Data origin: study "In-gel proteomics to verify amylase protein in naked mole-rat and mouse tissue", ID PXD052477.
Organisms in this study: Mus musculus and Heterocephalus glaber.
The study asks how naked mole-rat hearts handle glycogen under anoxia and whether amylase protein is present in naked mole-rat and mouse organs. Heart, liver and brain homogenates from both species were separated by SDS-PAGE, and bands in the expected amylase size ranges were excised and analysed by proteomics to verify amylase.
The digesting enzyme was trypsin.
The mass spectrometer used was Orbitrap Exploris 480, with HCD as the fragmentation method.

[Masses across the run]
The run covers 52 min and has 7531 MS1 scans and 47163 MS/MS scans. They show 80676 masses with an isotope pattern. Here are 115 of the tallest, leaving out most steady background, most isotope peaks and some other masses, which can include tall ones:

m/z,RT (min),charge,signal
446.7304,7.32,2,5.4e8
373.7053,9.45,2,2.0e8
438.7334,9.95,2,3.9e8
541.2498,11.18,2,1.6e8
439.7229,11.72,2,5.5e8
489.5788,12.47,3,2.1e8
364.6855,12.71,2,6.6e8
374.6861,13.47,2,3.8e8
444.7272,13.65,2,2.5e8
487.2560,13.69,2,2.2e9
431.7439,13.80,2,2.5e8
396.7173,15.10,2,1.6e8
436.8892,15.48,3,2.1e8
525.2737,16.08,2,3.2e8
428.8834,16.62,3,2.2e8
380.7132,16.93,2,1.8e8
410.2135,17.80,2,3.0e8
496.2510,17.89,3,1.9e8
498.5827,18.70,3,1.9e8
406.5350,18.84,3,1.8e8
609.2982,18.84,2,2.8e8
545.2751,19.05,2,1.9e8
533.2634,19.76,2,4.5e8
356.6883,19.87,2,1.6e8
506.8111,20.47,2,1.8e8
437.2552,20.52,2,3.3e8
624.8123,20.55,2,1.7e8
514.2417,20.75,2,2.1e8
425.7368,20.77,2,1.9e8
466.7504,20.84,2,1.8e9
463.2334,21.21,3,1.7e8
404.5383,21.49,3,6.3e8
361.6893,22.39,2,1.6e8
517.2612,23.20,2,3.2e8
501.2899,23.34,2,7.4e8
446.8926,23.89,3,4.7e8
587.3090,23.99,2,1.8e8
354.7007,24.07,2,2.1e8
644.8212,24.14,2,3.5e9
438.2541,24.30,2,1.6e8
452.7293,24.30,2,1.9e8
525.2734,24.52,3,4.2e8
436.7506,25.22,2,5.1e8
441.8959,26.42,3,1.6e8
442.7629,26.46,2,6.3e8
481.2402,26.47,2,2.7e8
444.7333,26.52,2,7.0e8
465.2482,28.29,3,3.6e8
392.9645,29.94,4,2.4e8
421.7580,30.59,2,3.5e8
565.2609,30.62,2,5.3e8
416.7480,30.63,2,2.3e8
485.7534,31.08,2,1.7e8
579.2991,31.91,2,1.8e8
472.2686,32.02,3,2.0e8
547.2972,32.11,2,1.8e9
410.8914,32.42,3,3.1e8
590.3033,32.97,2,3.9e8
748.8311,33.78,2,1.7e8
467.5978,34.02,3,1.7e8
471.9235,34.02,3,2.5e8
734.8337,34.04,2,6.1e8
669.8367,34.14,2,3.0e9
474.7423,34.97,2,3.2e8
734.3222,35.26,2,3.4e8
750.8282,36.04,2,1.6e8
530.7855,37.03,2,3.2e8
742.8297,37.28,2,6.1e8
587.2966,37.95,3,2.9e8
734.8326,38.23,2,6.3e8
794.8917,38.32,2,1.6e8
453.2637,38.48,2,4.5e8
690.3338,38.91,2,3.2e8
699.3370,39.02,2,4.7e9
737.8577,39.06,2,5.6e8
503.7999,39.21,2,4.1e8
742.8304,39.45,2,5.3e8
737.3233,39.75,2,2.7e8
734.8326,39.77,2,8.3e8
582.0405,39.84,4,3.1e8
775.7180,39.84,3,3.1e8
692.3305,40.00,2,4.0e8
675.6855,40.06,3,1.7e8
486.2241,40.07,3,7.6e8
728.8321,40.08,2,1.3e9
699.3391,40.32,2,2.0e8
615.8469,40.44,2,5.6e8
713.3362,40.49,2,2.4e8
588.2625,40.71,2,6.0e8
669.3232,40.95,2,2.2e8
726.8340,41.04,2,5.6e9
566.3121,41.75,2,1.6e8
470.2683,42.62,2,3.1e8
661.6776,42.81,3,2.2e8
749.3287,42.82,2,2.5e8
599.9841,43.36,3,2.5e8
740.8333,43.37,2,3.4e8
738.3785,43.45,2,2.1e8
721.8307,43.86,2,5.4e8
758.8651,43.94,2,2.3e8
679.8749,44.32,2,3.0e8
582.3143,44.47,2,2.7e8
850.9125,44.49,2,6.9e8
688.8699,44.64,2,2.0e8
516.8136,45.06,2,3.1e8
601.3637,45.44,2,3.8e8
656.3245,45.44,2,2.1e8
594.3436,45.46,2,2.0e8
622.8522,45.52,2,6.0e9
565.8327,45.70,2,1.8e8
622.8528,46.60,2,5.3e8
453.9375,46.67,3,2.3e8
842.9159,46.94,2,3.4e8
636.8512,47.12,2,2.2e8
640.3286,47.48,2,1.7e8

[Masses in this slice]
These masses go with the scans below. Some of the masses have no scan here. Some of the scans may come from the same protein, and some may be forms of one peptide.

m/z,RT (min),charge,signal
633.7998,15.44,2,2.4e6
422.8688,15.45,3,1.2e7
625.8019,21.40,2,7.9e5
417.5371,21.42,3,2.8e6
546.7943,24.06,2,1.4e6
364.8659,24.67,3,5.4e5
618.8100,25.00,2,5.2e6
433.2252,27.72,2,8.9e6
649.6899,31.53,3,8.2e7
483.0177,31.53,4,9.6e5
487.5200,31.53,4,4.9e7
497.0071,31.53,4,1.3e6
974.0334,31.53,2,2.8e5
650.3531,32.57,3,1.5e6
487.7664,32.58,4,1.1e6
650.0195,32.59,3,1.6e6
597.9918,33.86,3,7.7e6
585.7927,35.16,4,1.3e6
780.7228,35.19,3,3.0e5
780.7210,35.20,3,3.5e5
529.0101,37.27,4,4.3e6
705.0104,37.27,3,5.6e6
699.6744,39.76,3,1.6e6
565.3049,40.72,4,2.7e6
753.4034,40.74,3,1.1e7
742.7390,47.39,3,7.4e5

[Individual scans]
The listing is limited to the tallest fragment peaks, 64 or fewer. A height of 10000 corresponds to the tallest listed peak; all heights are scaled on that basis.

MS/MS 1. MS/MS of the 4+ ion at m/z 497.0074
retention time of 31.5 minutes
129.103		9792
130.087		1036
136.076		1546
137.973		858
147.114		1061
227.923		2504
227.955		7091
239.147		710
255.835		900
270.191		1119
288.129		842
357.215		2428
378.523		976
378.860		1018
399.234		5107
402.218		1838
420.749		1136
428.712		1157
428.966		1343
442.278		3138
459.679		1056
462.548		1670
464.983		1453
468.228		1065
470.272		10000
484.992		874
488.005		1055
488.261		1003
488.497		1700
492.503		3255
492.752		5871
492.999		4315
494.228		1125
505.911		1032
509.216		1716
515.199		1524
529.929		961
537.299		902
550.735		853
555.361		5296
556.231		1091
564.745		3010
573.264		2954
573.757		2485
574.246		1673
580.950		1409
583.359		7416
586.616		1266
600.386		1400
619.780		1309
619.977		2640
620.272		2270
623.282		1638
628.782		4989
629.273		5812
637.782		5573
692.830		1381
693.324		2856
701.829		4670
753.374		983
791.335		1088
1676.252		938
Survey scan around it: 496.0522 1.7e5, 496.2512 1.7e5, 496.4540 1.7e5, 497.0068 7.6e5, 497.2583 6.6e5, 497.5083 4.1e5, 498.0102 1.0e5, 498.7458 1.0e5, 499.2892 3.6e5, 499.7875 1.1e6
Fragment ions: 147.11 y1 +K; 537.30 y4 +YQV; 791.34 y6 +SE(+37.95); 494.23 y8^2+ +PV; 573.26 y10^2+ +SA; 637.78 y11^2+ +E; 701.83 y12^2+ +K; 468.23 y12^3+; 505.91 y13^3+ +L; 270.19 b2 +RL; 399.23 b3 +E; 470.27 b4 +A; 583.36 b5 +L; 420.75 b7^2+ +KE; 129.10 y1-H2O; 130.09 y1-NH3; 357.22 y3-NH3; 564.75 y10-NH3^2+; 628.78 y11-H2O^2+; 629.27 y11-NH3^2+; 692.83 y12-H2O^2+; 693.32 y12-NH3^2+; 442.28 a4; 555.36 a5; 492.50 p-H2O^4+; 492.75 p-NH3^4+; 136.08 imm(Y); 493.00 p-NH3^4+ isotope
Match: RLEALKESAPVSEYQVK with a calcium ion in place of two protons (+37.947 Da) (unlocalised)
How sure: good
From: Apolipoprotein A-I (Apoa1, G5BQH5, Heterocephalus glaber)

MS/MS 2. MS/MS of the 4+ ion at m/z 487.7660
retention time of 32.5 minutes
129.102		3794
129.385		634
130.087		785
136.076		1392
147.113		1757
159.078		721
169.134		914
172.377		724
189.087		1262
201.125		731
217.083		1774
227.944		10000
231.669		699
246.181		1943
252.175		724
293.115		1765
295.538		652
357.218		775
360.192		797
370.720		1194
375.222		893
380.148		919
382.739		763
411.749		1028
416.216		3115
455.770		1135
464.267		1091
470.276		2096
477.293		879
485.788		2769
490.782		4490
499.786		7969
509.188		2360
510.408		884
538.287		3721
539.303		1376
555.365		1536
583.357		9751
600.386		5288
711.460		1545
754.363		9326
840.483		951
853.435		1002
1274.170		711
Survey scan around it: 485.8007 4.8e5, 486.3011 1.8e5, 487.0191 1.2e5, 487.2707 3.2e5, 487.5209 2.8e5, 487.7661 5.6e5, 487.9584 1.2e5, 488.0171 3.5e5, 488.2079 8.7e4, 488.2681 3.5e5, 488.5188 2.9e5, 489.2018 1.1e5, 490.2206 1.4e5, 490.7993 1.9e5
Relative to scan 1, the neutral mass is about 36.97 Da lighter. The peaks in common include scan 1's b4, b5 and y1. Moved by the same mass: scan 1's y6 to 754.36.
Fragment ions: 147.11 y1 +K; 246.18 y2 +V; 375.22 y3 +Q(+0.98); 538.29 y4 +Y; 754.36 y6 +SE; 853.44 y7 +V; 470.28 b4; 583.36 b5 +L; 711.46 b6 +K; 464.27 b8^2+ +ES; 499.79 b9^2+ +A; 129.10 y1-H2O; 130.09 y1-NH3; 411.75 b7-H2O^2+; 490.78 b9-H2O^2+; 539.30 b10-H2O^2+; 555.37 a5; 159.08 int SA; 189.09 int ES-CO; 217.08 int ES; 293.12 int EY; 380.15 int SEY; 416.22 int KESA; 509.19 int SEYQ(+0.98); 136.08 imm(Y)
Match: RLEALKESAPVSEYQ(+0.98)VK
How sure: firm
From: Apolipoprotein A-I (Apoa1, G5BQH5, Heterocephalus glaber)

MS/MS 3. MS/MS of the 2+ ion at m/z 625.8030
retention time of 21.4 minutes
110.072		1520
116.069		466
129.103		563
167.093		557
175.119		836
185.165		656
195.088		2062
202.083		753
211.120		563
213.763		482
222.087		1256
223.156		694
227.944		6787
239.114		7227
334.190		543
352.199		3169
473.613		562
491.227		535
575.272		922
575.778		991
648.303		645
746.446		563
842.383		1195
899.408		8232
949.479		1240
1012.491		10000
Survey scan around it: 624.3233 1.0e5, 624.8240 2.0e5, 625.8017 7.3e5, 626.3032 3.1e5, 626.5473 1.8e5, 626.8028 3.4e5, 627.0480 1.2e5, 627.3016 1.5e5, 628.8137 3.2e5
Fragment ions: 175.12 y1 +R; 842.38 y7; 899.41 y8 +G; 1012.49 y9 +L; 575.27 y10^2+ +H; 239.11 b2 +TH; 352.20 b3 +L; 334.19 b3-H2O; 211.12 a2; 110.07 imm(H); 575.78 y10^2+ isotope
Match: THLGSYTQGMR
How sure: firm
From: Apolipoprotein A-I (Apoa1, G5BQH5, Heterocephalus glaber)

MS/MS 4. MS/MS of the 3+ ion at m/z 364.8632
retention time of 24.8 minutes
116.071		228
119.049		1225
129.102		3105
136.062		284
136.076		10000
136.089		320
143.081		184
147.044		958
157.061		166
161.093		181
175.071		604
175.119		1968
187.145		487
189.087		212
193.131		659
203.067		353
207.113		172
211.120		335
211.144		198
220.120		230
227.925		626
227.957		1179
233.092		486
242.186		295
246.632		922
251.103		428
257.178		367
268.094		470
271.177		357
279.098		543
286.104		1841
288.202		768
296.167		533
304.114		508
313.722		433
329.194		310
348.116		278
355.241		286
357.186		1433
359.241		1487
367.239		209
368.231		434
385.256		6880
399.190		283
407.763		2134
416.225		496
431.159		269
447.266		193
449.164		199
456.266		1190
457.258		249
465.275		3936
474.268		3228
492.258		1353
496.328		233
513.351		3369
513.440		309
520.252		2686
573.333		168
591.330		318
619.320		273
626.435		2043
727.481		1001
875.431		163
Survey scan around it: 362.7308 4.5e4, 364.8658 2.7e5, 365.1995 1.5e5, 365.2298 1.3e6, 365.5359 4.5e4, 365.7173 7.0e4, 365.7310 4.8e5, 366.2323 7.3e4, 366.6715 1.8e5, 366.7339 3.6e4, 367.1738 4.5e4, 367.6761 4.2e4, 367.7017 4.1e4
Fragment ions: 175.12 y1 +R; 288.20 y2 +L; 359.24 y3 +A; 474.27 y4 +D; 573.33 y5 +V; 357.19 b3 +ARE; 520.25 b4 +Y; 619.32 b5 +V; 271.18 y2-NH3; 136.09 y2-NH3^2+; 211.12 b2-NH3; 329.19 a3; 492.26 a4; 591.33 a5; 136.08 imm(Y)
Match: AREYVDALR
How sure: good
From: Apolipoprotein A-I (Apoa1, G5BQH5, Heterocephalus glaber)
Likely interfering peptide: YDSTLKPLR (3+, m/z 364.87): 279.10 b2; 385.26 y3; 513.35 y4; 626.44 y5; 727.48 y6

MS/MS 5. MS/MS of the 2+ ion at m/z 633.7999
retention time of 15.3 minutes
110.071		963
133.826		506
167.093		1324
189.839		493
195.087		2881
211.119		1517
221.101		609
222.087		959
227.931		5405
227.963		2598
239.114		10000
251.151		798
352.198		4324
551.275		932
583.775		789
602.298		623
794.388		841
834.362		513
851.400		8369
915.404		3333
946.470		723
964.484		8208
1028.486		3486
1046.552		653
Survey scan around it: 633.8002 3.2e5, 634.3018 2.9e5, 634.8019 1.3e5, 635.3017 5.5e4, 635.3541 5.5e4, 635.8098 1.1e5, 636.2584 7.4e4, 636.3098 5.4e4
Relative to scan 3, the neutral mass is about 15.99 Da heavier. The peaks in common include that scan's b2 and b3. Moved by the same mass: scan 3's y8 to 915.40, y9 to 1028.49.
Fragment ions: 915.40 y8; 1028.49 y9 +L; 239.11 b2 +TH; 352.20 b3 +L; 851.40 y8-CH4SO; 964.48 y9-CH4SO; 221.10 b2-H2O; 211.12 a2; 110.07 imm(H)
Match: THLGSYTQGM(+15.99)R
How sure: tentative
From: Apolipoprotein A-I (Apoa1, G5BQH5, Heterocephalus glaber), if the peptide is right

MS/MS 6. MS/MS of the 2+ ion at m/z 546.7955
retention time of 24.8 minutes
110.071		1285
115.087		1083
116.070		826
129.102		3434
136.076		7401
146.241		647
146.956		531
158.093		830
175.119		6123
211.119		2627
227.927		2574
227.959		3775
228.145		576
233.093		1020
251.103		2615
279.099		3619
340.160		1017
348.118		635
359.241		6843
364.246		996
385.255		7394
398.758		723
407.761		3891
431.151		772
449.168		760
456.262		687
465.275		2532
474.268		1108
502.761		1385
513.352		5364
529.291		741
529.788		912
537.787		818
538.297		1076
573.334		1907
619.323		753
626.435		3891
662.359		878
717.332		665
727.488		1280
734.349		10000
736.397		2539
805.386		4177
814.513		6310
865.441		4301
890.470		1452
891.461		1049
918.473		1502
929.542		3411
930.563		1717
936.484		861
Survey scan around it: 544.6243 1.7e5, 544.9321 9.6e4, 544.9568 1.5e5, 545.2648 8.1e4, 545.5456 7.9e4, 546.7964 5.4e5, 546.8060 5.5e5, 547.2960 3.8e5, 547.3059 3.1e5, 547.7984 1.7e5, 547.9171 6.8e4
The same neutral mass as scan 4, at another charge and at about the same time. Recurring here: scan 4's b5, y1, y3, y4 and y5.
Fragment ions: 175.12 y1 +R; 359.24 y3 +AL; 474.27 y4 +D; 573.33 y5 +V; 736.40 y6 +Y; 865.44 y7 +E; 228.15 b2 +AR; 619.32 b5 +EYV; 734.35 b6 +D; 805.39 b7 +A; 918.47 b8 +L; 158.09 y1-NH3; 456.26 y4-H2O; 502.76 y8-NH3^2+; 211.12 b2-NH3; 340.16 b3-NH3; 717.33 b6-NH3; 890.47 a8; 537.79 p-H2O^2+; 136.08 imm(Y)
Match: AREYVDALR
How sure: firm
From: Apolipoprotein A-I (Apoa1, G5BQH5, Heterocephalus glaber)
Likely interfering peptide: YDSTLKPLR (2+, m/z 546.81): 279.10 b2; 385.26 y3; 513.35 y4; 626.44 y5; 727.49 y6; 814.51 y7; 929.54 y8

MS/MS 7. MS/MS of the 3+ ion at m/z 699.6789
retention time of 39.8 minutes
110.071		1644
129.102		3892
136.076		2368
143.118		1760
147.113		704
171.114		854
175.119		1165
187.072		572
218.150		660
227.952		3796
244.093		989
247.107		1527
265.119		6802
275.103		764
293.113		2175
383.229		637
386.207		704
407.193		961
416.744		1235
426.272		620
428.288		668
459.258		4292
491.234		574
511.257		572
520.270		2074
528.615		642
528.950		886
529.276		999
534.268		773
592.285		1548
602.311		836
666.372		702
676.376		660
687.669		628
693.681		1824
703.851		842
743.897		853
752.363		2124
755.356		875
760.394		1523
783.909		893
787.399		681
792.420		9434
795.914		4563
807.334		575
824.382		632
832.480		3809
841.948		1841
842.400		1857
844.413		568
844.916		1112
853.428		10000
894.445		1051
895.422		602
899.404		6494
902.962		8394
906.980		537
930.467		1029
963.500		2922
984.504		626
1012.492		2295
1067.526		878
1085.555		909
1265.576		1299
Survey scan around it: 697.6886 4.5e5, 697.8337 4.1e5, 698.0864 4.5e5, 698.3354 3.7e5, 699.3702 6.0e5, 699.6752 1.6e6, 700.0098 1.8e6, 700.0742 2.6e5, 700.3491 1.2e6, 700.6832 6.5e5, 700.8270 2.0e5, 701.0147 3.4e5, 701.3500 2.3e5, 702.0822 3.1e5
Compared with scan 3, the neutral mass is about 846.42 Da heavier. The peaks in common include that scan's y1, y8 and y9.
Fragment ions: 175.12 y1 +R; 491.23 y4 +QGM; 592.29 y5 +T; 755.36 y6 +Y; 899.40 y8 +GS; 1012.49 y9 +L; 703.85 y12^2+ +RTH; 760.39 y13^2+ +L; 795.91 y14^2+ +A; 853.43 y15^2+ +D; 902.96 y16^2+ +V; 602.31 y16^3+; 984.50 y17^2+ +Y; 293.11 b2 +EY; 824.38 y7-H2O; 787.40 y14-NH3^2+; 844.41 y15-H2O^2+; 844.92 y15-NH3^2+; 894.45 y16-NH3^2+; 275.10 b2-H2O; 930.47 b8-H2O; 1067.53 b9-H2O; 534.27 b9-H2O^2+; 265.12 a2; 693.68 p-H2O^3+; 143.12 int LG-CO; 171.11 int LG; 187.07 int DA; 110.07 imm(H); 136.08 imm(Y)
Match: EYVDALRTHLGSYTQGMR
How sure: firm
From: Apolipoprotein A-I (Apoa1, G5BQH5, Heterocephalus glaber)

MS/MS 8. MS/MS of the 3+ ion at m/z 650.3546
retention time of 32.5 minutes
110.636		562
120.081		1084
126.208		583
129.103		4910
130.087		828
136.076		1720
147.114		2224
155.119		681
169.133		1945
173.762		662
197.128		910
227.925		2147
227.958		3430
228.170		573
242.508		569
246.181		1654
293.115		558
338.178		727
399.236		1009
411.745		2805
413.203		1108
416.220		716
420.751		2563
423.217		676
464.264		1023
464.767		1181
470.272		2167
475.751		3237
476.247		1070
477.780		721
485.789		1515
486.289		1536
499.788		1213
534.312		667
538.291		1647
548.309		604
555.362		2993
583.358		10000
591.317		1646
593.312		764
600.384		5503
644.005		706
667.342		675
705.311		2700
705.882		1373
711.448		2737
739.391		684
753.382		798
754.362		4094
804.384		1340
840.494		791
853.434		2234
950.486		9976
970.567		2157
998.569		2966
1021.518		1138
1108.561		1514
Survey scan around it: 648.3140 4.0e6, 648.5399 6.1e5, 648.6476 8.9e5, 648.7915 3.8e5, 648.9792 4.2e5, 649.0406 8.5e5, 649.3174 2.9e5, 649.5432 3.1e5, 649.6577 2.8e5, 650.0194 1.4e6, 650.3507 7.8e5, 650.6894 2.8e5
Fragment ions: 147.11 y1 +K; 246.18 y2 +V; 538.29 y4 +YQ(+0.98); 667.34 y5 +E; 754.36 y6 +S; 853.43 y7 +V; 950.49 y8 +P; 475.75 y8^2+; 1021.52 y9 +A; 1108.56 y10 +S; 399.24 b3 +RLE; 470.27 b4 +A; 583.36 b5 +L; 711.45 b6 +K; 840.49 b7 +E; 420.75 b7^2+; 464.26 b8^2+ +S; 998.57 b9 +A; 499.79 b9^2+; 548.31 b10^2+ +P; 705.88 b13^2+ +VSE; 129.10 y1-H2O; 130.09 y1-NH3; 228.17 y2-H2O; 411.75 b7-H2O^2+; 555.36 a5; 970.57 a9; 644.01 p-H2O^3+; 169.13 int PV-CO; 197.13 int PV; 293.12 int EY; 413.20 int PVSE; 705.31 int PVSEYQ(+0.98); 136.08 imm(Y); 464.77 b8^2+ isotope
Match: RLEALKESAPVSEYQ(+0.98)VK with an M+1 precursor
How sure: good
From: Apolipoprotein A-I (Apoa1, G5BQH5, Heterocephalus glaber)

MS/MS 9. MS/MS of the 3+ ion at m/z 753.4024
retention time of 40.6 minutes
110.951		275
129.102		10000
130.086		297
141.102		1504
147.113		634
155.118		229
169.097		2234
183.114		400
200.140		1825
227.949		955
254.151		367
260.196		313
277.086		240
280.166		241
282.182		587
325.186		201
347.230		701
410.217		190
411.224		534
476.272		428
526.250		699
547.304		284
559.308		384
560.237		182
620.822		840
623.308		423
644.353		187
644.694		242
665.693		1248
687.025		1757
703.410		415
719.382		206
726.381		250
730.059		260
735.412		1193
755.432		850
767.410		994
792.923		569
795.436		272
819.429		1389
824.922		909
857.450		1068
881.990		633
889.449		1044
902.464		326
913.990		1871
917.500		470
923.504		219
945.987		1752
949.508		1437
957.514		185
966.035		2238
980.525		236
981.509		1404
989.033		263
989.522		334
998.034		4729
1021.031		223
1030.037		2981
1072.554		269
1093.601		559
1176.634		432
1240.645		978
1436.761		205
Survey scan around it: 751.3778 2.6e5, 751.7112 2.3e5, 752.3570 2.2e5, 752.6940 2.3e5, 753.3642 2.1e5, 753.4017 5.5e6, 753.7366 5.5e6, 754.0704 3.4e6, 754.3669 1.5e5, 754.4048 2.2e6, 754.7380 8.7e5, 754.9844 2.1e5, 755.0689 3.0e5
Fragment ions: 147.11 y1 +K; 260.20 y2 +L; 347.23 y3 +S; 476.27 y4 +E; 623.31 y5 +M(+15.99); 819.43 y7 +PV; 410.22 y7^2+; 767.41 y13^2+; 824.92 y14^2+ +D; 889.45 y15^2+ +E; 945.99 y16^2+ +L; 981.51 y17^2+ +A; 1030.04 y18^2+ +P; 687.03 y18^3+; 200.14 b2 +AK; 129.10 y1-H2O; 130.09 y1-NH3; 559.31 y5-CH4SO; 755.43 y7-CH4SO; 902.46 y8-CH4SO; 735.41 y13-CH4SO^2+; 792.92 y14-CH4SO^2+; 857.45 y15-CH4SO^2+; 913.99 y16-CH4SO^2+; 949.51 y17-CH4SO^2+; 998.03 y18-CH4SO^2+; 1021.03 y18-H2O^2+; 183.11 b2-NH3; 280.17 b3-NH3; 411.22 b8-NH3^2+; 282.18 int PAL; 526.25 int PALED; 560.24 int PVM(+15.99)ES
Match: AKPALEDLRQGLM(+15.99)PVM(+15.99)ESLK
How sure: firm
From: Apolipoprotein A-I (Apoa1, G5BQH5, Heterocephalus glaber)

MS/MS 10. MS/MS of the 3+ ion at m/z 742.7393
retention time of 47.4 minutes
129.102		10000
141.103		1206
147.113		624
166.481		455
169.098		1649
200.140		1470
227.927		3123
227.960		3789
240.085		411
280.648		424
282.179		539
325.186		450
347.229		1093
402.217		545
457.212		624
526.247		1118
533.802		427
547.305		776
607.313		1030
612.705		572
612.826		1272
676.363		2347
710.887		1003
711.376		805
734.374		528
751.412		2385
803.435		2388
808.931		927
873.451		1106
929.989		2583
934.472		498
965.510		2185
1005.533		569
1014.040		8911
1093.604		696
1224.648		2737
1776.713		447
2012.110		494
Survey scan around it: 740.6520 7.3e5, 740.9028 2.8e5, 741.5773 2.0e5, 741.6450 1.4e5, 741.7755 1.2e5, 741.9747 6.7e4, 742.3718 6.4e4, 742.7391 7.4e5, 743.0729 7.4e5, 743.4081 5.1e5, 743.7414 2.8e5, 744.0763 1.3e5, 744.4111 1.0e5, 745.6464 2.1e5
Relative to scan 9, the neutral mass is about 31.99 Da lighter. Recurring here: that scan's b2, y1 and y3. Moved by the same mass, divided by the ion's charge: that scan's y13^2+ to 751.41, y14^2+ to 808.93, y15^2+ to 873.45, y16^2+ to 929.99, y17^2+ to 965.51.
Fragment ions: 147.11 y1 +K; 347.23 y3 +SL; 607.31 y5 +ME; 803.44 y7 +PV; 402.22 y7^2+; 934.47 y8 +M; 751.41 y13^2+; 808.93 y14^2+ +D; 873.45 y15^2+ +E; 929.99 y16^2+ +L; 965.51 y17^2+ +A; 1014.04 y18^2+ +P; 676.36 y18^3+; 200.14 b2 +AK; 129.10 y1-H2O; 1005.53 y18-NH3^2+; 141.10 int PA-CO; 169.10 int PA; 457.21 int PVME; 526.25 int PALED
Match: AKPALEDLRQGLMPVMESLK
How sure: firm
From: Apolipoprotein A-I (Apoa1, G5BQH5, Heterocephalus glaber)

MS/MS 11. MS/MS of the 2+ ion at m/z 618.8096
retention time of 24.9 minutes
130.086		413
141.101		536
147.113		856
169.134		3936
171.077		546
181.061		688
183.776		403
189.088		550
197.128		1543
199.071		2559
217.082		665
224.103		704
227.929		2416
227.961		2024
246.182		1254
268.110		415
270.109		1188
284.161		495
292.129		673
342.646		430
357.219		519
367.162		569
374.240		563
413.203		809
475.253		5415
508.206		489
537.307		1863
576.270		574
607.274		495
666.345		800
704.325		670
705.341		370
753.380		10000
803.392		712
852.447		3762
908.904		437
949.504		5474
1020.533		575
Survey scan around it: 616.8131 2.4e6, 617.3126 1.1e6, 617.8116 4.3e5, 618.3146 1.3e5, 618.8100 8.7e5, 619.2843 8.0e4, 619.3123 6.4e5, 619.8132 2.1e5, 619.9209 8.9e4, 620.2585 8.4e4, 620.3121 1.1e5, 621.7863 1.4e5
Fragment ions: 147.11 y1 +K; 246.18 y2 +V; 374.24 y3 +Q; 537.31 y4 +Y; 666.35 y5 +E; 753.38 y6 +S; 852.45 y7 +V; 949.50 y8 +P; 475.25 y8^2+; 1020.53 y9 +A; 217.08 b2 +ES; 130.09 y1-NH3; 199.07 b2-H2O; 270.11 b3-H2O; 367.16 b4-H2O; 189.09 a2; 169.13 int PV-CO; 197.13 int PV; 284.16 int PVS; 292.13 int YQ; 413.20 int PVSE; 508.21 int SEYQ; 576.27 int PVSEY; 704.33 int PVSEYQ
Match: ESAPVSEYQVK
How sure: firm
From: Apolipoprotein A-I (Apoa1, G5BQH5, Heterocephalus glaber)

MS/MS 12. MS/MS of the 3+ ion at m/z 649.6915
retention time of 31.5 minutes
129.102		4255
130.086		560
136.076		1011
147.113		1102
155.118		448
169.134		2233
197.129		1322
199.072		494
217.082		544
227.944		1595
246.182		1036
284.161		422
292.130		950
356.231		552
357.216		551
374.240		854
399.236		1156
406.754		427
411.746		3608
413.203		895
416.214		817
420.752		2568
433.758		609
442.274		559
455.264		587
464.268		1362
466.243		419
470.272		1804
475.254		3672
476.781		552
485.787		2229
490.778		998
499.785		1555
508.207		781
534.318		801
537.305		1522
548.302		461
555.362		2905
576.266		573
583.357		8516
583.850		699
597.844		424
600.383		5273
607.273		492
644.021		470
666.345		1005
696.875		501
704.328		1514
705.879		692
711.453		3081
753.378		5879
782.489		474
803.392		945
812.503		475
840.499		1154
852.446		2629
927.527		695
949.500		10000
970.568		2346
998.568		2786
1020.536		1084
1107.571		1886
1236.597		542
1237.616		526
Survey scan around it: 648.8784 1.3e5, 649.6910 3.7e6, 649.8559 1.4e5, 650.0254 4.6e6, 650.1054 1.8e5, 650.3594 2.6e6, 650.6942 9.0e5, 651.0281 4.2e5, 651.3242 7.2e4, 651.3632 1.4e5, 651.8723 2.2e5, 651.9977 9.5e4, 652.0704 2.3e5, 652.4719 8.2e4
Relative to scan 2, this peptide measures about 0.98 Da lighter. Recurring here: scan 2's b4, b5, b6, b8^2+, b9^2+, y1 and y2. Shifted by that mass: that scan's y3 to 374.24, y4 to 537.31, y6 to 753.38, y7 to 852.45.
Fragment ions: 147.11 y1 +K; 246.18 y2 +V; 374.24 y3 +Q; 537.31 y4 +Y; 666.35 y5 +E; 753.38 y6 +S; 852.45 y7 +V; 949.50 y8 +P; 475.25 y8^2+; 1020.54 y9 +A; 1107.57 y10 +S; 399.24 b3 +RLE; 470.27 b4 +A; 583.36 b5 +L; 711.45 b6 +K; 356.23 b6^2+; 840.50 b7 +E; 420.75 b7^2+; 927.53 b8 +S; 464.27 b8^2+; 998.57 b9 +A; 499.79 b9^2+; 597.84 b11^2+ +PV; 705.88 b13^2+ +SE; 129.10 y1-H2O; 130.09 y1-NH3; 357.22 y3-NH3; 466.24 y8-H2O^2+; 411.75 b7-H2O^2+; 455.26 b8-H2O^2+; 490.78 b9-H2O^2+; 696.88 b13-H2O^2+; 555.36 a5; 812.50 a7; 970.57 a9; 644.02 p-NH3^3+; 169.13 int PV-CO; 197.13 int PV; 199.07 int ES-H2O; 217.08 int ES; 284.16 int PVS; 292.13 int YQ; 413.20 int PVSE; 416.21 int KESA; 508.21 int SEYQ; 576.27 int PVSEY; 704.33 int PVSEYQ; 136.08 imm(Y)
Match: RLEALKESAPVSEYQVK
How sure: firm
From: Apolipoprotein A-I (Apoa1, G5BQH5, Heterocephalus glaber)

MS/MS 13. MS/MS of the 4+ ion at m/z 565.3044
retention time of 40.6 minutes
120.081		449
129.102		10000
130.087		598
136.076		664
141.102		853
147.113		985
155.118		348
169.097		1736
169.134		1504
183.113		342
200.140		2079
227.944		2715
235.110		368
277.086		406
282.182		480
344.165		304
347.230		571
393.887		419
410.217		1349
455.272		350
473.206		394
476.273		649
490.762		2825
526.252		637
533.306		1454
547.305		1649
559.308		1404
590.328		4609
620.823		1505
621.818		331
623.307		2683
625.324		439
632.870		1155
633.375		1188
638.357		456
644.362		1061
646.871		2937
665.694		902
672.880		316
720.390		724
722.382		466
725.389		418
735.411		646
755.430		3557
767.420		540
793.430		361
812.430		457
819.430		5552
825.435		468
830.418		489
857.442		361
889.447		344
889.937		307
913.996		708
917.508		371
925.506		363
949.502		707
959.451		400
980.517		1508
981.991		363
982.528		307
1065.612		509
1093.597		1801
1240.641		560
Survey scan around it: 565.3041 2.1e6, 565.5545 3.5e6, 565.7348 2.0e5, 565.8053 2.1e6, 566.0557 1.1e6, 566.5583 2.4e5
The same neutral mass as scan 9, in a different charge state and at about the same time. Shared peaks include that scan's b2, y1, y3, y4, y5, y7, y7^2+ and y15^2+.
Fragment ions: 147.11 y1 +K; 347.23 y3 +SL; 476.27 y4 +E; 623.31 y5 +M(+15.99); 722.38 y6 +V; 819.43 y7 +P; 410.22 y7^2+; 889.45 y15^2+; 200.14 b2 +AK; 725.39 b7; 590.33 b11^2+; 393.89 b11^3+; 646.87 b12^2+ +L; 720.39 b13^2+ +M(+15.99); 129.10 y1-H2O; 130.09 y1-NH3; 559.31 y5-CH4SO; 755.43 y7-CH4SO; 857.44 y15-CH4SO^2+; 183.11 b2-NH3; 638.36 b12-NH3^2+; 282.18 int PAL; 344.17 int M(+15.99)PV; 455.27 int LRQG; 473.21 int PVM(+15.99)E; 526.25 int PALED
Match: AKPALEDLRQGLM(+15.99)PVM(+15.99)ESLK
How sure: firm
From: Apolipoprotein A-I (Apoa1, G5BQH5, Heterocephalus glaber)

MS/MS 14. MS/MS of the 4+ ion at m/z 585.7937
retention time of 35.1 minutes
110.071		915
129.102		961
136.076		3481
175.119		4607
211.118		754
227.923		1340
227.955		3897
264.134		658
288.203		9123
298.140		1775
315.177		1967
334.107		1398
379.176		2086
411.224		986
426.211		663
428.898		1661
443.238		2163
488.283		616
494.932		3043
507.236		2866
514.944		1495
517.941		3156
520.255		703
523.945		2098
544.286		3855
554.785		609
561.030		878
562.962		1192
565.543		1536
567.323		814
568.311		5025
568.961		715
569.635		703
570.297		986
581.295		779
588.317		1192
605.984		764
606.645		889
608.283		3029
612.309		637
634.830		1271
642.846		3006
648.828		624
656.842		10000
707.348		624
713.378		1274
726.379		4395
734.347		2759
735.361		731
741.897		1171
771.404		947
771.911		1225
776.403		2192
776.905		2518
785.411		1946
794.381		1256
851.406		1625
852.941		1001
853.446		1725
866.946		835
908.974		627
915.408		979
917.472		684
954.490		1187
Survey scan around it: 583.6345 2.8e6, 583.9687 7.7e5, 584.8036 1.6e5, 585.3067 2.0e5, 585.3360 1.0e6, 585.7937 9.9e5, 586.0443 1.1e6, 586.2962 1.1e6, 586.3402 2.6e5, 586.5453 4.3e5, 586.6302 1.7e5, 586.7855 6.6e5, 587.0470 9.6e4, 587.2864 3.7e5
Fragment ions: 175.12 y1 +R; 379.18 y3 +GM(+15.99); 507.24 y4 +Q; 608.28 y5 +T; 915.41 y8 +GSY; 520.26 b4; 734.35 b6 +VD; 588.32 b10^2+; 656.84 b11^2+ +H; 713.38 b12^2+ +L; 741.90 b13^2+ +G; 494.93 b13^3+; 785.41 b14^2+ +S; 523.95 b14^3+; 866.95 b15^2+ +Y; 917.47 b16^2+ +T; 315.18 y3-CH4SO; 443.24 y4-CH4SO; 544.29 y5-CH4SO; 707.35 y6-CH4SO; 794.38 y7-CH4SO; 851.41 y8-CH4SO; 211.12 b2-NH3; 776.40 b14-H2O^2+; 776.91 b14-NH3^2+; 581.30 p-H2O^4+; 110.07 imm(H); 136.08 imm(Y)
Match: AREYVDALRTHLGSYTQGM(+15.99)R
How sure: firm
From: Apolipoprotein A-I (Apoa1, G5BQH5, Heterocephalus glaber)

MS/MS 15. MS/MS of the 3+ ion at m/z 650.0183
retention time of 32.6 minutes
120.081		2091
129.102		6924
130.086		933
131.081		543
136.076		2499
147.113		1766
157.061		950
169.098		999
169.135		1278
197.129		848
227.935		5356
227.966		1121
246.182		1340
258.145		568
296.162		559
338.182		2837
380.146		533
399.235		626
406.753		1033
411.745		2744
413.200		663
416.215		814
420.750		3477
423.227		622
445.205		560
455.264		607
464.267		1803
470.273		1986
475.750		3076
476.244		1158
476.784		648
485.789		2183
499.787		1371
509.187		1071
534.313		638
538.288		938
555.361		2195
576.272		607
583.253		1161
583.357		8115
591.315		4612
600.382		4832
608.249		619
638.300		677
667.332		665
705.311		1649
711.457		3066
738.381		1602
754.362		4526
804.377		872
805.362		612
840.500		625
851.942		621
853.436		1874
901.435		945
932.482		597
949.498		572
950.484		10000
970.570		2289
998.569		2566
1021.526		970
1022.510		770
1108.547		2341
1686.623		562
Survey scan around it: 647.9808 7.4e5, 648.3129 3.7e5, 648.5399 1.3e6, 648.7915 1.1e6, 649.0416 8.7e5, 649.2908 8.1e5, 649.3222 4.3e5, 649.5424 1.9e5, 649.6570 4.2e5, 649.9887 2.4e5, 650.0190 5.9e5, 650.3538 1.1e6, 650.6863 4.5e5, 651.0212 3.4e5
The same neutral mass as scan 2, at another charge and at about the same time. The peaks in common include scan 2's b6, b8^2+, b9^2+, y1, y2, y4, y6 and y7.
Fragment ions: 147.11 y1 +K; 246.18 y2 +V; 538.29 y4 +YQ(+0.98); 667.33 y5 +E; 754.36 y6 +S; 853.44 y7 +V; 950.48 y8 +P; 475.75 y8^2+; 1021.53 y9 +A; 1108.55 y10 +S; 399.24 b3 +RLE; 470.27 b4 +A; 583.36 b5 +L; 711.46 b6 +K; 840.50 b7 +E; 420.75 b7^2+; 464.27 b8^2+ +S; 998.57 b9 +A; 499.79 b9^2+; 851.94 b15^2+; 129.10 y1-H2O; 130.09 y1-NH3; 932.48 y8-H2O; 411.75 b7-H2O^2+; 455.26 b8-H2O^2+; 555.36 a5; 970.57 a9; 169.10 int AP; 169.14 int PV-CO; 197.13 int PV; 258.15 int KE; 380.15 int SEY; 416.22 int KESA; 509.19 int SEYQ(+0.98); 576.27 int PVSEY; 705.31 int PVSEYQ(+0.98); 136.08 imm(Y)
Match: RLEALKESAPVSEYQ(+0.98)VK
How sure: firm
From: Apolipoprotein A-I (Apoa1, G5BQH5, Heterocephalus glaber)

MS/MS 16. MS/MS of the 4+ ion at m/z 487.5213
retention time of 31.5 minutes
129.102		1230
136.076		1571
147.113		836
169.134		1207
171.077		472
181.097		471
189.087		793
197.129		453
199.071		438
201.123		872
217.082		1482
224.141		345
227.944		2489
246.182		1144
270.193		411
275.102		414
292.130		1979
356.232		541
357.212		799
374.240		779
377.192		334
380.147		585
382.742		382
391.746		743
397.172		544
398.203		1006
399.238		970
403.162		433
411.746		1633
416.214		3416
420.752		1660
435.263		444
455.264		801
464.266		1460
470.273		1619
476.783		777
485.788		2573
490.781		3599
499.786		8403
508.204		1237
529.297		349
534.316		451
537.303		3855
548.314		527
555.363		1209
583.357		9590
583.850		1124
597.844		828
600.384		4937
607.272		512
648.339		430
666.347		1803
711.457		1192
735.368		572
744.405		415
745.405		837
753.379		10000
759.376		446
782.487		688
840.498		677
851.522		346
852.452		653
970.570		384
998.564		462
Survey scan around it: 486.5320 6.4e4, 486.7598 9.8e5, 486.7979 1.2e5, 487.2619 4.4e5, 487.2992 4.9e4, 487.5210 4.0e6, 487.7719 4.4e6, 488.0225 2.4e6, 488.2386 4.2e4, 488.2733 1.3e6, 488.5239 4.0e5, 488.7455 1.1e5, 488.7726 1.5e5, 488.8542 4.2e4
Same neutral mass as scan 12, in a different charge state and at about the same time. The peaks in common include that scan's b11^2+, y1, y2, y3, y4, y5, y6 and y7.
Fragment ions: 147.11 y1 +K; 246.18 y2 +V; 374.24 y3 +Q; 537.30 y4 +Y; 666.35 y5 +E; 753.38 y6 +S; 377.19 y6^2+; 852.45 y7 +V; 270.19 b2 +RL; 399.24 b3 +E; 470.27 b4 +A; 583.36 b5 +L; 711.46 b6 +K; 356.23 b6^2+; 840.50 b7 +E; 420.75 b7^2+; 464.27 b8^2+ +S; 998.56 b9 +A; 499.79 b9^2+; 548.31 b10^2+ +P; 597.84 b11^2+ +V; 129.10 y1-H2O; 357.21 y3-NH3; 648.34 y5-H2O; 735.37 y6-H2O; 411.75 b7-H2O^2+; 455.26 b8-H2O^2+; 490.78 b9-H2O^2+; 555.36 a5; 970.57 a9; 169.13 int PV-CO; 189.09 int ES-CO; 197.13 int PV; 199.07 int ES-H2O; 217.08 int ES; 292.13 int YQ; 380.15 int SEY; 416.21 int KESA; 508.20 int SEYQ; 136.08 imm(Y)
Match: RLEALKESAPVSEYQVK
How sure: firm
From: Apolipoprotein A-I (Apoa1, G5BQH5, Heterocephalus glaber)

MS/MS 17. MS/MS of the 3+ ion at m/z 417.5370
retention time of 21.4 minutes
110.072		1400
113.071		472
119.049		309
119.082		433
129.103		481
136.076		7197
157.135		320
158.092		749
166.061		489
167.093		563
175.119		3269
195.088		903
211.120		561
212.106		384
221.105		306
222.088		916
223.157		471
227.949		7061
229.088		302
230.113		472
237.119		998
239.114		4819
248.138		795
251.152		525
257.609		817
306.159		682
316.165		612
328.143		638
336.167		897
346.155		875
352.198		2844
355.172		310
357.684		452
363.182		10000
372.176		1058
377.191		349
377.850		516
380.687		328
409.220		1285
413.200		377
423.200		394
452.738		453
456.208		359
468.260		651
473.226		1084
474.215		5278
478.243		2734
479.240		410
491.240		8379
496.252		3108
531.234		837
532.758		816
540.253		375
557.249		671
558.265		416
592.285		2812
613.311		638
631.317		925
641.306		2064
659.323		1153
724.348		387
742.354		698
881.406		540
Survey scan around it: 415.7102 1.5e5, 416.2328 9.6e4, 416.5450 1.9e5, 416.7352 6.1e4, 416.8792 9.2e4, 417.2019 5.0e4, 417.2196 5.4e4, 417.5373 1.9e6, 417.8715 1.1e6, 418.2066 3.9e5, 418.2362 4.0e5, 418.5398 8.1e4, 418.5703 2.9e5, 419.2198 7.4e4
The same neutral mass as scan 3, in a different charge state and at about the same time. Shared peaks include that scan's b2, b3 and y1.
Fragment ions: 175.12 y1 +R; 306.16 y2 +M; 363.18 y3 +G; 491.24 y4 +Q; 592.29 y5 +T; 239.11 b2 +TH; 352.20 b3 +L; 409.22 b4 +G; 496.25 b5 +S; 659.32 b6 +Y; 380.69 b7^2+ +T; 473.23 b9^2+ +QG; 158.09 y1-NH3; 346.16 y3-NH3; 474.22 y4-NH3; 221.11 b2-H2O; 478.24 b5-H2O; 641.31 b6-H2O; 742.35 b7-H2O; 211.12 a2; 468.26 a5; 631.32 a6; 223.16 int HL-CO; 230.11 int TQ; 251.15 int HL; 110.07 imm(H); 136.08 imm(Y)
Match: THLGSYTQGMR
How sure: firm
From: Apolipoprotein A-I (Apoa1, G5BQH5, Heterocephalus glaber)

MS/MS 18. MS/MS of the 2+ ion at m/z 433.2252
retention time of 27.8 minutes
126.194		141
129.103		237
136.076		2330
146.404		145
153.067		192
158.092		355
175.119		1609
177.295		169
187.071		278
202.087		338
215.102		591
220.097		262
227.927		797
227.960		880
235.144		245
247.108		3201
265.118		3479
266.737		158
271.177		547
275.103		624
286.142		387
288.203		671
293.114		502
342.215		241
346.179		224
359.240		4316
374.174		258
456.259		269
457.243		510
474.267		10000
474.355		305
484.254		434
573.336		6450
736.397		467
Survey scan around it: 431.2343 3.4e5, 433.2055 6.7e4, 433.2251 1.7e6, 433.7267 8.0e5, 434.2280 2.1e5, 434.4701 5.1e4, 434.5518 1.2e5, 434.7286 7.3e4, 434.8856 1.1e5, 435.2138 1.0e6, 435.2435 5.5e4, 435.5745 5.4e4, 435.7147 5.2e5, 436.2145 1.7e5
Compared with scan 4, the neutral mass is about 227.13 Da lighter. Recurring here: scan 4's y1, y2, y3, y4 and y5. Shifted by that mass: that scan's b4 to 293.11 (b2 here).
Fragment ions: 175.12 y1 +R; 288.20 y2 +L; 359.24 y3 +A; 474.27 y4 +D; 573.34 y5 +V; 736.40 y6 +Y; 293.11 b2 +EY; 158.09 y1-NH3; 271.18 y2-NH3; 342.22 y3-NH3; 456.26 y4-H2O; 457.24 y4-NH3; 275.10 b2-H2O; 374.17 b3-H2O; 265.12 a2; 187.07 int DA; 215.10 int VD; 286.14 int VDA; 136.08 imm(Y)
Match: EYVDALR
How sure: firm
From: Apolipoprotein A-I (Apoa1, G5BQH5, Heterocephalus glaber)

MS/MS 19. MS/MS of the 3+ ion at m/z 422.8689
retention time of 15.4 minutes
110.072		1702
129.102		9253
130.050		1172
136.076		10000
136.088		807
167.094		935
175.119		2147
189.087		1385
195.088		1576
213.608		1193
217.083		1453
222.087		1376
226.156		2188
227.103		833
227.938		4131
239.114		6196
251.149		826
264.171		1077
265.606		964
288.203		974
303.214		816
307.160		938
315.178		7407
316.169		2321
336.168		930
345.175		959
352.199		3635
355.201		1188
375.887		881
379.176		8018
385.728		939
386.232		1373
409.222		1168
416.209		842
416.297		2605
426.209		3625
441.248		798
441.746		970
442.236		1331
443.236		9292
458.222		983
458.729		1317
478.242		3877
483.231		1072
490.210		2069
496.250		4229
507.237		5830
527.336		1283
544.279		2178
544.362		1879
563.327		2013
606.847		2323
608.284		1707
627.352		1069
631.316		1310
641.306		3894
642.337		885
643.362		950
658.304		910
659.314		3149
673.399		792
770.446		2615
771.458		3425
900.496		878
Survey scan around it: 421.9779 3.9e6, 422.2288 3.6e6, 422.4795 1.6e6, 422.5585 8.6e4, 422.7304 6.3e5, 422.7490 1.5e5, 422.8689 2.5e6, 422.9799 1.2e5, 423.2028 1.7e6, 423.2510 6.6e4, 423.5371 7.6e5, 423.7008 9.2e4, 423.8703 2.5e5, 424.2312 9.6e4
Against scan 3, this peptide measures about 15.99 Da heavier. Recurring here: scan 3's b2, b3 and y1.
Fragment ions: 175.12 y1 +R; 379.18 y3 +GM(+15.99); 507.24 y4 +Q; 608.28 y5 +T; 239.11 b2 +TH; 352.20 b3 +L; 409.22 b4 +G; 496.25 b5 +S; 659.31 b6 +Y; 315.18 y3-CH4SO; 443.24 y4-CH4SO; 490.21 y4-NH3; 478.24 b5-H2O; 641.31 b6-H2O; 110.07 imm(H); 136.08 imm(Y)
Match: THLGSYTQGM(+15.99)R
How sure: firm
From: Apolipoprotein A-I (Apoa1, G5BQH5, Heterocephalus glaber)

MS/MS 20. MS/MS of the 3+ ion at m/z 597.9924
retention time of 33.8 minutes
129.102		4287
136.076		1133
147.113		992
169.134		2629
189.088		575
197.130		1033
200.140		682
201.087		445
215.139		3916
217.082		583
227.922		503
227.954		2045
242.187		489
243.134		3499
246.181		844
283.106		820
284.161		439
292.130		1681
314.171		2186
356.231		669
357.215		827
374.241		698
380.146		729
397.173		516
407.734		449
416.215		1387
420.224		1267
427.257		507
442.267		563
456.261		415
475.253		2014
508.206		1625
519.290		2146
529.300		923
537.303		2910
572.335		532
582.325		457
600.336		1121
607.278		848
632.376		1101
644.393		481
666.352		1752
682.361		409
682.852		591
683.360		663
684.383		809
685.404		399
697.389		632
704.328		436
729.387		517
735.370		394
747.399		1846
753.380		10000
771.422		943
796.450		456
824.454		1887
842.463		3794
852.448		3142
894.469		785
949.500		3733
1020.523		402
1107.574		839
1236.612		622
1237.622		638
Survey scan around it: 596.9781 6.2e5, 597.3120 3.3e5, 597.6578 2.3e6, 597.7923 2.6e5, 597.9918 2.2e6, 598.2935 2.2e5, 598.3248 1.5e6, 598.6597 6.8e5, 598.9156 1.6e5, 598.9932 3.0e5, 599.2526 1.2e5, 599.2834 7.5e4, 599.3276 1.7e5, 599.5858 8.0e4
Fragment ions: 147.11 y1 +K; 246.18 y2 +V; 374.24 y3 +Q; 537.30 y4 +Y; 666.35 y5 +E; 753.38 y6 +S; 852.45 y7 +V; 949.50 y8 +P; 475.25 y8^2+; 1107.57 y10 +SA; 1236.61 y11 +E; 682.85 y12^2+ +K; 243.13 b2 +LE; 314.17 b3 +A; 427.26 b4 +L; 771.42 b7 +KES; 842.46 b8 +A; 129.10 y1-H2O; 356.23 y3-H2O; 357.22 y3-NH3; 519.29 y4-H2O; 735.37 y6-H2O; 824.45 b8-H2O; 1237.62 b12-NH3; 215.14 a2; 169.13 int PV-CO; 189.09 int ES-CO; 197.13 int PV; 201.09 int EA; 217.08 int ES; 242.19 int LK; 284.16 int PVS; 292.13 int YQ; 380.15 int SEY; 416.22 int KESA; 442.27 int EALK; 508.21 int SEYQ; 704.33 int PVSEYQ; 136.08 imm(Y)
Match: LEALKESAPVSEYQVK with an M+1 precursor
How sure: firm
From: Apolipoprotein A-I (Apoa1, G5BQH5, Heterocephalus glaber)

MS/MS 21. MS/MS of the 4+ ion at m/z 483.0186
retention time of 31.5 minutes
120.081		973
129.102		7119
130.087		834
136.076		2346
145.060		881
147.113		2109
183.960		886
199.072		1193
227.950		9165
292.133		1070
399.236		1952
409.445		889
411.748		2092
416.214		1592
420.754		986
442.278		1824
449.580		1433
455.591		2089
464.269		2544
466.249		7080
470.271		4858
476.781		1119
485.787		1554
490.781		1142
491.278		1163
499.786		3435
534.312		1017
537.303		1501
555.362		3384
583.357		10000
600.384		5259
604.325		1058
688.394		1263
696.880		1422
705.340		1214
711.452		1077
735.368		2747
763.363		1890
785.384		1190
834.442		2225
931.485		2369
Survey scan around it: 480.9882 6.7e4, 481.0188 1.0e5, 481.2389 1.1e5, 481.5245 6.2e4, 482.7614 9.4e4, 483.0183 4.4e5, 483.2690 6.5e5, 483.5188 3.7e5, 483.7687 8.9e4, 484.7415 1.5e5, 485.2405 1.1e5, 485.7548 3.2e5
Relative to scan 12, the neutral mass is about 18.01 Da lighter. Recurring here: scan 12's b4, b5, b6, b7^2+, b8^2+, b9^2+, y1 and y4. Moved by the same mass, divided by the ion's charge: scan 12's b13^2+ to 696.88, y6 to 735.37, y7 to 834.44, y8 to 931.49, y8^2+ to 466.25.
Fragment ions: 147.11 y1 +K; 537.30 y4 +YQV; 735.37 y6 +S(-18.01)E; 834.44 y7 +V; 931.49 y8 +P; 466.25 y8^2+; 399.24 b3 +RLE; 470.27 b4 +A; 583.36 b5 +L; 711.45 b6 +K; 420.75 b7^2+ +E; 464.27 b8^2+ +S; 499.79 b9^2+ +A; 696.88 b13^2+; 129.10 y1-H2O; 130.09 y1-NH3; 411.75 b7-H2O^2+; 490.78 b9-H2O^2+; 491.28 b9-NH3^2+; 442.28 a4; 555.36 a5; 199.07 int S(-18.01)E; 416.21 int KESA; 136.08 imm(Y)
Match: RLEALKESAPVS(-18.01)EYQVK
How sure: tentative
Also possible: RLEALKESAPVSE(-18.01)YQVK (speculative)
The peaks do not settle the modification site.
From: Apolipoprotein A-I (Apoa1, G5BQH5, Heterocephalus glaber)

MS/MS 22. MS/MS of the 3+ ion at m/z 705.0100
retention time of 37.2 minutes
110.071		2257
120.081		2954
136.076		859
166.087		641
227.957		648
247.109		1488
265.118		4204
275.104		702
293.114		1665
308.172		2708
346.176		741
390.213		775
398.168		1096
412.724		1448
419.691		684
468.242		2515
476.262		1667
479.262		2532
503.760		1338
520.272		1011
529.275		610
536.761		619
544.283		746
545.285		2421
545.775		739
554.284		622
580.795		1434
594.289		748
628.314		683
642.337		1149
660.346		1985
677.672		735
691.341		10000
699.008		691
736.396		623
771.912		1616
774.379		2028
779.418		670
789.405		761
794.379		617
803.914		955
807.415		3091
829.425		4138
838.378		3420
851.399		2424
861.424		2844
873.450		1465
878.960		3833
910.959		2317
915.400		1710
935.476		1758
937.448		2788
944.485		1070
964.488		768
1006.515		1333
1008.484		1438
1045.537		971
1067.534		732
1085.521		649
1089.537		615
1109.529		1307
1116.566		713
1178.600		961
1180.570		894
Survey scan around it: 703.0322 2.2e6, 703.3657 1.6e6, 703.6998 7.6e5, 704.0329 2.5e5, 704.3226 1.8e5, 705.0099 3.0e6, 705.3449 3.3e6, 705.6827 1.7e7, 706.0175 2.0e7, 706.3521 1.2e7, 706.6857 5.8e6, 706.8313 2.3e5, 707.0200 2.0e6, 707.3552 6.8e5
Relative to scan 7, this peptide measures about 15.99 Da heavier. Recurring here: scan 7's b2. Shifted by that mass, divided by the ion's charge: that scan's y8 to 915.40, y14^2+ to 803.91, y15^2+ to 861.42, y16^2+ to 910.96.
Fragment ions: 915.40 y8; 803.91 y14^2+; 861.42 y15^2+ +D; 910.96 y16^2+ +V; 293.11 b2 +EY; 691.34 b6; 544.28 y5-CH4SO; 794.38 y7-CH4SO; 851.40 y8-CH4SO; 964.49 y9-CH4SO; 771.91 y14-CH4SO^2+; 878.96 y16-CH4SO^2+; 275.10 b2-H2O; 829.43 b7-H2O; 1067.53 b9-H2O; 265.12 a2; 699.01 p-H2O^3+; 110.07 imm(H); 136.08 imm(Y)
Match: EYVDALRTHLGSYTQGM(+15.99)R
How sure: good
From: Apolipoprotein A-I (Apoa1, G5BQH5, Heterocephalus glaber)
Likely interfering peptide: IGHPAPSFQATAVM(+15.99)PDGQFK (3+, m/z 705.68): 308.17 b3; 476.26 b5; 479.26 y4; 594.29 y5; 660.35 b7; 807.42 b8; 838.38 y7; 935.48 b9; 937.45 y8; 1006.52 b10; 1008.48 y9; 1109.53 y10; 1178.60 b12; 1180.57 y11

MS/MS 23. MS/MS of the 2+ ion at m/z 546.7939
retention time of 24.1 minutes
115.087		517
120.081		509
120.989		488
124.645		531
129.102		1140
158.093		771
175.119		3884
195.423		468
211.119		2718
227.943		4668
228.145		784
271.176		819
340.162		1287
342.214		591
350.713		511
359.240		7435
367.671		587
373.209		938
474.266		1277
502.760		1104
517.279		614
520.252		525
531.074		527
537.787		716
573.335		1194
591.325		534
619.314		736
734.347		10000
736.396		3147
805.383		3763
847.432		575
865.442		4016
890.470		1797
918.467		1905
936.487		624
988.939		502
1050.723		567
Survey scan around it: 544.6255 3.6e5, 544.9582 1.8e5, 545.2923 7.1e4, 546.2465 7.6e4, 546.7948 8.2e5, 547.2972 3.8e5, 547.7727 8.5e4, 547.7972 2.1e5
Same precursor as scan 6. Recurring here: scan 6's b7, b8, y1, y3, y4, y5, y6 and y7.
Fragment ions: 175.12 y1 +R; 359.24 y3 +AL; 474.27 y4 +D; 573.34 y5 +V; 736.40 y6 +Y; 865.44 y7 +E; 228.15 b2 +AR; 520.25 b4 +EY; 619.31 b5 +V; 734.35 b6 +D; 805.38 b7 +A; 918.47 b8 +L; 158.09 y1-NH3; 271.18 y2-NH3; 342.21 y3-NH3; 847.43 y7-H2O; 502.76 y8-NH3^2+; 211.12 b2-NH3; 340.16 b3-NH3; 591.33 a5; 890.47 a8; 537.79 p-H2O^2+
Match: AREYVDALR
How sure: firm
From: Apolipoprotein A-I (Apoa1, G5BQH5, Heterocephalus glaber)

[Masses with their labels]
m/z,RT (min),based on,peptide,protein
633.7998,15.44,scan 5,THLGSYTQGM(+15.99)R (uncertain),"Apoa1, if the peptide is right"
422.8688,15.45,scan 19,THLGSYTQGM(+15.99)R,Apoa1
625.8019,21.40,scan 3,THLGSYTQGMR,Apoa1
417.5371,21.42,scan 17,THLGSYTQGMR,Apoa1
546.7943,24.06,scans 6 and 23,AREYVDALR,Apoa1
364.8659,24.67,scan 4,AREYVDALR,Apoa1
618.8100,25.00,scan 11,ESAPVSEYQVK,Apoa1
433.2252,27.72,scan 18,EYVDALR,Apoa1
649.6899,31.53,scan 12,RLEALKESAPVSEYQVK,Apoa1
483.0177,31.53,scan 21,RLEALKESAPVS(-18.01)EYQVK (site uncertain),Apoa1
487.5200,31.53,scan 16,RLEALKESAPVSEYQVK,Apoa1
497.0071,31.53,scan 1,RLEALKESAPVSEYQVK + a calcium ion in place of two protons (+37.947 Da) (site open),Apoa1
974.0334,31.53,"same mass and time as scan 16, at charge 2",RLEALKESAPVSEYQVK,Apoa1
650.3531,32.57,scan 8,RLEALKESAPVSEYQ(+0.98)VK with an M+1 precursor,Apoa1
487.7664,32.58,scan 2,RLEALKESAPVSEYQ(+0.98)VK,Apoa1
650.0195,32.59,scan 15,RLEALKESAPVSEYQ(+0.98)VK,Apoa1
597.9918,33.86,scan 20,LEALKESAPVSEYQVK with an M+1 precursor,Apoa1
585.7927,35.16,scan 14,AREYVDALRTHLGSYTQGM(+15.99)R,Apoa1
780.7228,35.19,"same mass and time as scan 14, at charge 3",AREYVDALRTHLGSYTQGM(+15.99)R,Apoa1
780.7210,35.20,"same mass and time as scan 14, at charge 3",AREYVDALRTHLGSYTQGM(+15.99)R,Apoa1
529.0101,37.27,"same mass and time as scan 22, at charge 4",EYVDALRTHLGSYTQGM(+15.99)R,Apoa1
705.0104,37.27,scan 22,EYVDALRTHLGSYTQGM(+15.99)R,Apoa1
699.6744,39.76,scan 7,EYVDALRTHLGSYTQGMR,Apoa1
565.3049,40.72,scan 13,AKPALEDLRQGLM(+15.99)PVM(+15.99)ESLK,Apoa1
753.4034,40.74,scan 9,AKPALEDLRQGLM(+15.99)PVM(+15.99)ESLK,Apoa1
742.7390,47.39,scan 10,AKPALEDLRQGLMPVMESLK,Apoa1

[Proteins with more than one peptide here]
- Scans 1, 2, 3, 4, 6, 7, 8, 9, 10, 11, 12, 13, 14, 15, 16, 17, 18, 19, 20, 21, 22 and 23: 9 peptides of Apolipoprotein A-I (Apoa1, G5BQH5, Heterocephalus glaber). These scans cover residues 175-194, 200-216 and 228-247 of its 264 residues. Scan 5 may belong here too.